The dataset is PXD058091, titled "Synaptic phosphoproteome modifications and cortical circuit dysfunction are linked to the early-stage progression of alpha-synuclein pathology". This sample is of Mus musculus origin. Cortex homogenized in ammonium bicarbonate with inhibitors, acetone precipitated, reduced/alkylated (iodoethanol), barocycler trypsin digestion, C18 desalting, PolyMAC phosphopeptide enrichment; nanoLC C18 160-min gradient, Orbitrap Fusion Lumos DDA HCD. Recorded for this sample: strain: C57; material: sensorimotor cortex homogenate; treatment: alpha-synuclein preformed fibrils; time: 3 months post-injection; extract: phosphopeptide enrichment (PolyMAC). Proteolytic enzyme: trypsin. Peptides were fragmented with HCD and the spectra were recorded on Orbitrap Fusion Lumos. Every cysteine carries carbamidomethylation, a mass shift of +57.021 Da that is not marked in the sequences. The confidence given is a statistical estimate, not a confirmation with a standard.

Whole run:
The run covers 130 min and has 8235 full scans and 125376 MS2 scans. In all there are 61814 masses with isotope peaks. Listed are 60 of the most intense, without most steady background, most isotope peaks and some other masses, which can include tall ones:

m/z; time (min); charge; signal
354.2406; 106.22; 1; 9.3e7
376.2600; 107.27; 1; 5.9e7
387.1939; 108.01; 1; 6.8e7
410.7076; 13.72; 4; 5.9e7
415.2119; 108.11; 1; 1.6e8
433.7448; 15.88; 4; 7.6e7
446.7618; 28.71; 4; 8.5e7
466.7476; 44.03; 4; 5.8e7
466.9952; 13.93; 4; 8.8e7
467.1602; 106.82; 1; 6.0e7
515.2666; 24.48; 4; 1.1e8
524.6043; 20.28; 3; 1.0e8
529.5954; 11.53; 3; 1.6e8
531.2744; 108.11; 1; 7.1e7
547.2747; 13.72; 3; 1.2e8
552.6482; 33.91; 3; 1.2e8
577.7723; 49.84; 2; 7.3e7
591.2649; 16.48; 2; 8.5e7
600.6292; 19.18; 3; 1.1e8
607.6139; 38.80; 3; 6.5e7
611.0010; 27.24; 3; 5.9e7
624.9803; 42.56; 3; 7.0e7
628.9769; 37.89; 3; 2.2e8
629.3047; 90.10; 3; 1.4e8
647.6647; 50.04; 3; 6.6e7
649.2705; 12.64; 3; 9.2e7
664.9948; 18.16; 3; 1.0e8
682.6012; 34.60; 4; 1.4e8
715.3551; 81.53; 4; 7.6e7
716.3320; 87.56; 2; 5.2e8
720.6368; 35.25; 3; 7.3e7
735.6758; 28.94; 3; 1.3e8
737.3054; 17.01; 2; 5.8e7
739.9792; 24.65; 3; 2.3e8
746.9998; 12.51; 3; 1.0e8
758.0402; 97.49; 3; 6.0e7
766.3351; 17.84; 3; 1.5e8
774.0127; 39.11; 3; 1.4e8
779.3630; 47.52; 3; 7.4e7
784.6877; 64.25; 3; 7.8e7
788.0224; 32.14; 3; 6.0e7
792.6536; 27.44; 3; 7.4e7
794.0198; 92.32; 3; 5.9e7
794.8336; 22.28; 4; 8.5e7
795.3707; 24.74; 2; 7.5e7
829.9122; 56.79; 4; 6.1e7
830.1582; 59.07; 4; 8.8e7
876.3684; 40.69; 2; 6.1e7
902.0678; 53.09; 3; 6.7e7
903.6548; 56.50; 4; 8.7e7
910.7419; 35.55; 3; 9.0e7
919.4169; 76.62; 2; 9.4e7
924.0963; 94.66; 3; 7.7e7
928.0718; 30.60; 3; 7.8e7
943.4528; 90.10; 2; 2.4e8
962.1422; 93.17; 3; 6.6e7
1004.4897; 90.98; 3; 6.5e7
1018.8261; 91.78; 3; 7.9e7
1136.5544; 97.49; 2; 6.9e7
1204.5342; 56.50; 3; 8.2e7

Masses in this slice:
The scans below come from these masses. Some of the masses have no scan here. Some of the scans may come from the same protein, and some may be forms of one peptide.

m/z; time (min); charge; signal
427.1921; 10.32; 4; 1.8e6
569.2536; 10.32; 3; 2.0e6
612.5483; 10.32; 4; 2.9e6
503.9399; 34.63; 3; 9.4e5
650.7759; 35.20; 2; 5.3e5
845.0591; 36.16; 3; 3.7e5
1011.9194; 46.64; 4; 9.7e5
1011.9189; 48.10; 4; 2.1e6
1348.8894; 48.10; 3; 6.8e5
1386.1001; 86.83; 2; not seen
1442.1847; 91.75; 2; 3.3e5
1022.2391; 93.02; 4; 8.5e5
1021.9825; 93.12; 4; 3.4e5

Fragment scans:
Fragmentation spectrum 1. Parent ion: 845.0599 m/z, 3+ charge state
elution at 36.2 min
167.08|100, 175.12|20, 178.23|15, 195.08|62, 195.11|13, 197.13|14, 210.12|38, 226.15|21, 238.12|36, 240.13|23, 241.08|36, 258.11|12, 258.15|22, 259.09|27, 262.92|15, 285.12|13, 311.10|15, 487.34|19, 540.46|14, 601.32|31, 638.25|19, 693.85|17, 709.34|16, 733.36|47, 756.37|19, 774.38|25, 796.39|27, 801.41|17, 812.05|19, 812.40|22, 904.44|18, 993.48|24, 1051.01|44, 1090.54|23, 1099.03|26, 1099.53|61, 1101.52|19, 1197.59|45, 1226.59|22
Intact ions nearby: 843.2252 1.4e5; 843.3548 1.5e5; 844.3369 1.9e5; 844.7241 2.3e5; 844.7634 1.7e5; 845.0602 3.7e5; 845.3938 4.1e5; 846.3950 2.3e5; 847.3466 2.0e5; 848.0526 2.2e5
Likeliest peptide: unidentified

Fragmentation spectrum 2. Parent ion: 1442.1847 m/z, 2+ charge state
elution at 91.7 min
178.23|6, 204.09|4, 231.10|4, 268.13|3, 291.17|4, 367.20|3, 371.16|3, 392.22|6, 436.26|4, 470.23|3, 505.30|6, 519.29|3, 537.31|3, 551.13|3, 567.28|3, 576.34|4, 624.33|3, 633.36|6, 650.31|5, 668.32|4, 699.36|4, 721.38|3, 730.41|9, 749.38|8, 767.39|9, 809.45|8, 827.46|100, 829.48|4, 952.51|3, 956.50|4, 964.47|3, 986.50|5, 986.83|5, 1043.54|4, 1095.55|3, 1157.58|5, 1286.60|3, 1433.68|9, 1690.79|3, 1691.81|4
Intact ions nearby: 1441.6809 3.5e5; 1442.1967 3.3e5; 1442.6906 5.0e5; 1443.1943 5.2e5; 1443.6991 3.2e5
Likeliest peptide: TEAVS(+79.97)PTVSQLSAVFENSEPPGALTSGK
Conf.: 0.70
Competing matches: TEAVSPTVSQLS(+79.97)AVFENSEPPGALTSGK, probability 0.10; TEAVSPTVS(+79.97)QLSAVFENSEPPGALTSGK, probability 0.10; TEAVSPT(+79.97)VSQLSAVFENSEPPGALTSGK, probability 0.05
Assignments under the best match:
b2+	231.10
y3+	291.17
y4+	392.22
internal-PPGAL	436.26
y5+	505.30
b6-H3PO4+	567.28
y6+	576.34
y7+	633.36
b7-H3PO4+	668.32
y8+	730.41
b8-H3PO4+	767.39
y9-H2O+	809.45
y9+	827.46
y10+	956.50
y11+	1043.54
b11-H3PO4+	1095.55
y12+	1157.58
y13+	1286.60
y14+	1433.68

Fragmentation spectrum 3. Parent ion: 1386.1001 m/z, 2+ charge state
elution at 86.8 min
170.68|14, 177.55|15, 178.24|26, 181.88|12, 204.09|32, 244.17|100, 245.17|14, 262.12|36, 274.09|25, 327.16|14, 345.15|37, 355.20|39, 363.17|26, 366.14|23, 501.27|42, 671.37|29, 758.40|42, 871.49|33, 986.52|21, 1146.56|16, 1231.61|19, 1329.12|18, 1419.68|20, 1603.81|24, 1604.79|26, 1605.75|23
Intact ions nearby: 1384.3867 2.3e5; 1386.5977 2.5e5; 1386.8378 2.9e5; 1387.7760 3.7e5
Likeliest peptide: NFTFNDDFS(+79.97)PSSTSSADLSGLGAEPK
Conf.: 0.80
Competing matches: NFTFNDDFSPS(+79.97)STSSADLSGLGAEPK, probability 0.05
Assignments under the best match:
y2+	244.17
b2+	262.12
b3-H2O+	345.15
y3-H2O+	355.20
b3+	363.17
y5+	501.27
y7+	671.37
y8+	758.40
y9+	871.49
y10+	986.52
y13+	1231.61
y15+	1419.68
y17+	1603.81
y17+ iso1	1604.79

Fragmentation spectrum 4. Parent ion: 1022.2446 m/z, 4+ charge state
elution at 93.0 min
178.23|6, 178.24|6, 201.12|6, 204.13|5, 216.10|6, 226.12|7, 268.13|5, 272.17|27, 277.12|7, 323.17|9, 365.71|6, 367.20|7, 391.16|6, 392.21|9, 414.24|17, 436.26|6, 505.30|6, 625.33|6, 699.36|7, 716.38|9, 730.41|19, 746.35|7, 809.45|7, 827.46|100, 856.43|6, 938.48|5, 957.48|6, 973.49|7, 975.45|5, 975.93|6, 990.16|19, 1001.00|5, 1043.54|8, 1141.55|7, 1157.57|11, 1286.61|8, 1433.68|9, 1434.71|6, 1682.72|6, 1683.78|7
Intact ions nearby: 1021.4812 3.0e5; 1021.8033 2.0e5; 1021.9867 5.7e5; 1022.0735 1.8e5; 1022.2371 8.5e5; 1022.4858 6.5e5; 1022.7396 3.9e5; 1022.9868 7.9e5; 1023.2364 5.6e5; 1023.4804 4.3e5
Likeliest peptide: GSSDSLDSLS(+79.97)PRTEAVSPTVSQLSAVFENSEPPGALTSGK as its M+1 isotope
Conf.: 0.30
Competing matches: GSSDSLDSLSPRTEAVSPTVSQLS(+79.97)AVFENSEPPGALTSGK as its M+1 isotope, probability 0.10; GSSDSLDS(+79.97)LSPRTEAVSPTVSQLSAVFENSEPPGALTSGK as its M+1 isotope, probability 0.10; GSSDSLDSLSPRTEAVS(+79.97)PTVSQLSAVFENSEPPGALTSGK as its M+1 isotope, probability 0.10
Assignments under the best match:
internal-SL	201.12
y2+	204.13
internal-SQ	216.10
internal-PGA	226.12
internal-FE	277.12
internal-PPGA	323.17
y8++	365.71
internal-FEN	391.16
y4+	392.21
y9++	414.24
internal-PPGAL	436.26
y5+	505.30
y8+	730.41
y9-H2O+	809.45
y9+	827.46
y10-H2O+	938.48
y19-H2O++	957.48
b19-H2O++	975.45
b19-NH3++	975.93
y20-H2O++	1001.00
y11+	1043.54
y12+	1157.57
y13+	1286.61
y14+	1433.68
b16+	1682.72

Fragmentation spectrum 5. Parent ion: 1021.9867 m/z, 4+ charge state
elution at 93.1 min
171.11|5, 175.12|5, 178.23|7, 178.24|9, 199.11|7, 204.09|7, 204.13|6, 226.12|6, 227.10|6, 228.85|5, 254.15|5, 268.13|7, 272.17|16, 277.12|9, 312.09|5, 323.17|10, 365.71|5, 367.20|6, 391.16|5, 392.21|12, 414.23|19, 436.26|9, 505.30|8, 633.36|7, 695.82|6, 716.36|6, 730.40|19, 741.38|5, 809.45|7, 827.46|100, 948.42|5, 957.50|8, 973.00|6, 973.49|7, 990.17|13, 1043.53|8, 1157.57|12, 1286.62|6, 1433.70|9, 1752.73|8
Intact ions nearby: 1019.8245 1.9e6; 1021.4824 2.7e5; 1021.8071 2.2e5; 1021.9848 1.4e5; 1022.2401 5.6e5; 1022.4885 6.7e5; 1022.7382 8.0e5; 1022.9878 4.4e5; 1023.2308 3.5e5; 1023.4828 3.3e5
Likeliest peptide: GSSDSLDSLSPRTEAVS(+79.97)PTVSQLSAVFENSEPPGALTSGK
Conf.: 0.25
Competing matches: GSSDSLDSLS(+79.97)PRTEAVSPTVSQLSAVFENSEPPGALTSGK, probability 0.25; GSSDSLDS(+79.97)LSPRTEAVSPTVSQLSAVFENSEPPGALTSGK, probability 0.05; GSSDSLDSLSPRTEAVSPTVSQLS(+79.97)AVFENSEPPGALTSGK, probability 0.05
Assignments under the best match:
internal-AV	171.11
internal-PT	199.11
y2+	204.13
internal-PGA	226.12
internal-EP	227.10
internal-FE	277.12
internal-PPGA	323.17
y8++	365.71
internal-FEN	391.16
y4+	392.21
y9++	414.23
internal-PPGAL	436.26
y5+	505.30
y7+	633.36
y8+	730.40
y9-H2O+	809.45
y9+	827.46
y19-H2O++	957.50
y11+	1043.53
y12+	1157.57
y13+	1286.62
y14+	1433.70
b17-NH3+	1752.73

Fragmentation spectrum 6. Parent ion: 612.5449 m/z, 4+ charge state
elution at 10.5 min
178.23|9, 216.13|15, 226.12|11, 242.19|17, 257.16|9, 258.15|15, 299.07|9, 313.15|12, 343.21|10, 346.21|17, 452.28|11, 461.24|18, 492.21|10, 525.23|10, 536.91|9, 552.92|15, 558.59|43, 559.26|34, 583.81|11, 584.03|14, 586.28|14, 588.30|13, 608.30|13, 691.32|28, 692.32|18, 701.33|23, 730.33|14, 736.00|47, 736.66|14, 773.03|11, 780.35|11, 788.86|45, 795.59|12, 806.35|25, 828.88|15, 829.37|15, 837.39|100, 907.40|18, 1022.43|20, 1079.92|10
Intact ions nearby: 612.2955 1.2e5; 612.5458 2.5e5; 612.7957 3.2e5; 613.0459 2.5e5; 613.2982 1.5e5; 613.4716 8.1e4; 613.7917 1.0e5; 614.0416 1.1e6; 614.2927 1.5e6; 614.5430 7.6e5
Likeliest peptide: LKDSN(+0.98)SKPPSNKQDTDTEDAQK
Conf.: 0.75
Competing matches: LKDSNSKPPSNKQDTDTEDAQK as its M+1 isotope, probability 0.10
Assignments under the best match:
internal-SK	216.13
b2+	242.19
y2-NH3+	258.15
y3+	346.21
y4+	461.24
y15+++	558.59
b5+	559.26
b16+++	586.28
y6+	691.32
b19+++	701.33
y20+++	736.00
y14-NH3++	780.35
y14++	788.86
y7+	806.35
y15++	837.39
y8+	907.40
y9+	1022.43

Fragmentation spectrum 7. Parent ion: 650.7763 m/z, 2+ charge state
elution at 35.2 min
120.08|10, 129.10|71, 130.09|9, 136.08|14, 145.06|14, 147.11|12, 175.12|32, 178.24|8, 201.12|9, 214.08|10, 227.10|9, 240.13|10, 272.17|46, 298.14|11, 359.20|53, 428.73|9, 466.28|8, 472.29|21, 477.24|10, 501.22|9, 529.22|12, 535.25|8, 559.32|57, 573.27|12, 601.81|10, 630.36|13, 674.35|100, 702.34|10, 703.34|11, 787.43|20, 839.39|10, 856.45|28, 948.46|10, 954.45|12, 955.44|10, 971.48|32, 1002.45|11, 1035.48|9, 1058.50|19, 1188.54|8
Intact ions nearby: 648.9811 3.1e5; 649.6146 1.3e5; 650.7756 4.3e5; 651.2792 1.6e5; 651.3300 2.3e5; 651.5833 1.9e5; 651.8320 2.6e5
Likeliest peptide: GSSDS(+79.97)LDSLSPR
Conf.: 0.99
Competing matches: nothing close
Assignments:
b2+	145.06
y1+	175.12
internal-SL	201.12
b3-H2O+	214.08
y2+	272.17
y3+	359.20
y8-H3PO4++	428.73
y4+	472.29
b6-H3PO4+	529.22
y5+	559.32
y6+	674.35
y7+	787.43
y8-H3PO4+	856.45
y9-H3PO4+	971.48
y10-H3PO4+	1058.50

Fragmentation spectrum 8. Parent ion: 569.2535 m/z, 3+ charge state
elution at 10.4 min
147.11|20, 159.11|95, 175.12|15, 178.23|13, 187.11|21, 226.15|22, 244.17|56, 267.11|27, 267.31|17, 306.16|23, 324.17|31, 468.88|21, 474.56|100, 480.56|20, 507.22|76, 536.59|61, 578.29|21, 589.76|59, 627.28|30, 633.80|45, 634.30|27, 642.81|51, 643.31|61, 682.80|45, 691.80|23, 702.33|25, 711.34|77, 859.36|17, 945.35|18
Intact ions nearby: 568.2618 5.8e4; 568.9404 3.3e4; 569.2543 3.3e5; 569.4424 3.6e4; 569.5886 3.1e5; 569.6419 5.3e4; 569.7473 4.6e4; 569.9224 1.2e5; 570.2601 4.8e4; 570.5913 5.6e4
Likeliest peptide: SVHESGQNHRYS(+79.97)PK
Conf.: 0.90
Competing matches: nothing close
Assignments:
y1+	147.11
a2+	159.11
b2+	187.11
y2-H2O+	226.15
y2+	244.17
internal-HE	267.11
b3-H2O+	306.16
b3+	324.17
y12+++	507.22
precursor-H3PO4+++	536.59
y10-H3PO4++	578.29
y10++	627.28
y11-H3PO4++	642.81
y11-H3PO4++ iso1	643.31
b12-H3PO4++	682.80
y11++	691.80
y12-H3PO4++	711.34

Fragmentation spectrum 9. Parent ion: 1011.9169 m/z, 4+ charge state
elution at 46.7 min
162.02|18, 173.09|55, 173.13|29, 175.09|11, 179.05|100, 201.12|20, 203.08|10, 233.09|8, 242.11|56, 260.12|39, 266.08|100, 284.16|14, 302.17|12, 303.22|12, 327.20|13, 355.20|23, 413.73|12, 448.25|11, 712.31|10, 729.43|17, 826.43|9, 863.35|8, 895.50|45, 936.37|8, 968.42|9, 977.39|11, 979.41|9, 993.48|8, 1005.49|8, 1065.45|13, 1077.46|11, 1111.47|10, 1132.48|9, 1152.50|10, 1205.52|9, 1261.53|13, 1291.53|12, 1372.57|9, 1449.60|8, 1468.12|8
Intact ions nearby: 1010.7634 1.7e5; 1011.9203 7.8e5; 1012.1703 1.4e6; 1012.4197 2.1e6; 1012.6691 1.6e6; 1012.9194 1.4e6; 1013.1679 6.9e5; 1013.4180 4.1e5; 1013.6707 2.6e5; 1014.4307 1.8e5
Likeliest peptide: TASLTSAS(+79.97)SVDGSRPQPCAHSDSSEGMGQVNHTMEVSC
Conf.: 0.10
Competing matches: TASLTSASS(+79.97)VDGSRPQPCAHSDSSEGMGQVNHTMEVSC, probability 0.10; TASLTS(+79.97)ASSVDGSRPQPCAHSDSSEGMGQVNHTMEVSC, probability 0.10; TASLTSASSVDGS(+79.97)RPQPCAHSDSSEGMGQVNHTMEVSC, probability 0.05
Assignments under the best match:
b2+	173.09
internal-SL-CO	173.13
y1+	179.05
internal-SL	201.12
b3-H2O+	242.11
b3+	260.12
y2+	266.08
internal-SLT-H2O	284.16
internal-SLT	302.17
b4-H2O+	355.20
y7+	863.35
b19-H2O++	968.42
y8+	977.39
y11+	1261.53
y36+++	1291.53
y13+	1449.60

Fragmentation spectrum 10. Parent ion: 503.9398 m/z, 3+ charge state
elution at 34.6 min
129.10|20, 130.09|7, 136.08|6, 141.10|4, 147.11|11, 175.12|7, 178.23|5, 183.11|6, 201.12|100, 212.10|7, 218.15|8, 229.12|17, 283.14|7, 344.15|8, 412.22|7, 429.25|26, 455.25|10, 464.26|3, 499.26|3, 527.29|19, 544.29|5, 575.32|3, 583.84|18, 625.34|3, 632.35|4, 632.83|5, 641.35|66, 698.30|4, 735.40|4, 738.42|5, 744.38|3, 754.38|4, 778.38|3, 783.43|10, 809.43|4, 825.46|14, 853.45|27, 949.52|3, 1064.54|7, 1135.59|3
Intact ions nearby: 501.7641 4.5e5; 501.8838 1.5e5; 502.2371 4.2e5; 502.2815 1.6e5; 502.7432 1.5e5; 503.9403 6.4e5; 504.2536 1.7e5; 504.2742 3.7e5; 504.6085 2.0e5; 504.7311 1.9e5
Likeliest peptide: DLDINRPGTVPNAK
Conf.: 0.99
Competing matches: nothing close
Assignments:
y1-H2O+	129.10
y1-NH3+	130.09
y1+	147.11
a2+	201.12
internal-PN	212.10
y2+	218.15
b2+	229.12
internal-PNA	283.14
b3+	344.15
y4-NH3+	412.22
y4+	429.25
internal-DINR	499.26
y10++	527.29
y11-NH3++	575.32
y11++	583.84
y12-H2O++	632.35
y12-NH3++	632.83
y12++	641.35
y8+	783.43
b10-NH3+	1064.54

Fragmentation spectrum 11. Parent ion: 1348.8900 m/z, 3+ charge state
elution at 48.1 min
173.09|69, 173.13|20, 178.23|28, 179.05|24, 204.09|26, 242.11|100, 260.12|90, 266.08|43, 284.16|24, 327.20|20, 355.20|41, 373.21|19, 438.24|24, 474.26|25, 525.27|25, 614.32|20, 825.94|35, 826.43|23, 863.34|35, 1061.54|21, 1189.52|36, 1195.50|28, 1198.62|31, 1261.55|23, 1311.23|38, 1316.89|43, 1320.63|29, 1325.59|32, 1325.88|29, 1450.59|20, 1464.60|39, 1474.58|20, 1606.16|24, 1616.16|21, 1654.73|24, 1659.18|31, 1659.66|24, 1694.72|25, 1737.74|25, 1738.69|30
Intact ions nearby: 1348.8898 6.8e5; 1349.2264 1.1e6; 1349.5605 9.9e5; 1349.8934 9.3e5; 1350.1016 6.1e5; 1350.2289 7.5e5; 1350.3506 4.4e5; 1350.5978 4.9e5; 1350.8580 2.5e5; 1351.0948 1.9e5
Likeliest peptide: TASLTSASSVDGSRPQPCAHSDSS(+79.97)EGMGQVNHTMEVSC
Conf.: 0.20
Competing matches: TASLTSASSVDGSRPQPCAHS(+79.97)DSSEGMGQVNHTMEVSC, probability 0.15; TASLTSASSVDGSRPQPCAHSDS(+79.97)SEGMGQVNHTMEVSC, probability 0.10
Assignments under the best match:
b2+	173.09
y1+	179.05
b3-H2O+	242.11
b3+	260.12
y2+	266.08
b4-H2O+	355.20
b4+	373.21
b5+	474.26
y7+	863.34

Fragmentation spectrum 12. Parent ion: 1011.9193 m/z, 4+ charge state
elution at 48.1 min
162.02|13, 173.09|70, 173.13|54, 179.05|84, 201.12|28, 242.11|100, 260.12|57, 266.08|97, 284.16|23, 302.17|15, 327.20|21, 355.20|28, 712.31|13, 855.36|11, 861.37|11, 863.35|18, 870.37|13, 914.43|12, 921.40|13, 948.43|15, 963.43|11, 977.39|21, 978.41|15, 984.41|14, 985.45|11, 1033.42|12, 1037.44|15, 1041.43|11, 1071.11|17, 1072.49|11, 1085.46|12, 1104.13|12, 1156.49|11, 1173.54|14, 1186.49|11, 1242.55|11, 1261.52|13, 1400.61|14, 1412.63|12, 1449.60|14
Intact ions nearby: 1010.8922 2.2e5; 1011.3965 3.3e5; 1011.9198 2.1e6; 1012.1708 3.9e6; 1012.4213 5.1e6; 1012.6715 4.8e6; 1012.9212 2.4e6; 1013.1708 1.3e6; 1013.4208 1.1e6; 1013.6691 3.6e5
Likeliest peptide: TASLTSAS(+79.97)SVDGSRPQPCAHSDSSEGMGQVNHTMEVSC
Conf.: 0.10
Competing matches: TASLTSASS(+79.97)VDGSRPQPCAHSDSSEGMGQVNHTMEVSC, probability 0.10; TASLTS(+79.97)ASSVDGSRPQPCAHSDSSEGMGQVNHTMEVSC, probability 0.10; TASLTSASSVDGS(+79.97)RPQPCAHSDSSEGMGQVNHTMEVSC, probability 0.05
Assignments under the best match:
b2+	173.09
internal-SL-CO	173.13
y1+	179.05
internal-SL	201.12
b3-H2O+	242.11
b3+	260.12
y2+	266.08
internal-SLT-H2O	284.16
internal-SLT	302.17
b4-H2O+	355.20
y7+	863.35
y8+	977.39
b20-NH3++	1037.44
y10-H2O+	1186.49
y11+	1261.52
b14+	1400.61
y13+	1449.60

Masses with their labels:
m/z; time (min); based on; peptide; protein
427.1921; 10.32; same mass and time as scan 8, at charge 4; SVHESGQNHRYS(+79.97)PK; Ppp1r9a
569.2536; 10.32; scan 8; SVHESGQNHRYS(+79.97)PK; Ppp1r9a
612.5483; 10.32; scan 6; LKDSN(+0.98)SKPPSNKQDTDTEDAQK (uncertain); Ppp1r9a
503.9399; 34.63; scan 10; DLDINRPGTVPNAK; Ndrg4
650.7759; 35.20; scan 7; GSSDS(+79.97)LDSLSPR; Ppp1r9a
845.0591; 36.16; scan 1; not assigned; -
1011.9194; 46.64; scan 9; TASLTSAS(+79.97)SVDGSRPQPCAHSDSSEGMGQVNHTMEVSC (only a guess); Ndrg4, if the peptide is right
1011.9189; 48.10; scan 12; TASLTSAS(+79.97)SVDGSRPQPCAHSDSSEGMGQVNHTMEVSC (only a guess); Ndrg4, if the peptide is right
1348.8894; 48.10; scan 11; TASLTSASSVDGSRPQPCAHSDSS(+79.97)EGMGQVNHTMEVSC (only a guess); Ndrg4, if the peptide is right
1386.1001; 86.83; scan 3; NFTFNDDFS(+79.97)PSSTSSADLSGLGAEPK (site uncertain); Ppp1r9a
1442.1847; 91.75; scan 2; TEAVS(+79.97)PTVSQLSAVFENSEPPGALTSGK (site uncertain); Ppp1r9a
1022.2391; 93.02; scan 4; GSSDSLDSLS(+79.97)PRTEAVSPTVSQLSAVFENSEPPGALTSGK as its M+1 isotope (only a guess); Ppp1r9a, if the peptide is right
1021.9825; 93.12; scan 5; GSSDSLDSLSPRTEAVS(+79.97)PTVSQLSAVFENSEPPGALTSGK (only a guess); Ppp1r9a, if the peptide is right

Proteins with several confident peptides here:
- Scans 2, 3, 6, 7 and 8: 5 peptides of Neurabin-1 (Ppp1r9a, Q7TN74). These scans cover residues 149-162, 183-222, 252-273 and 921-946 of its 1095 residues. Scans 4 and 5 may belong here too.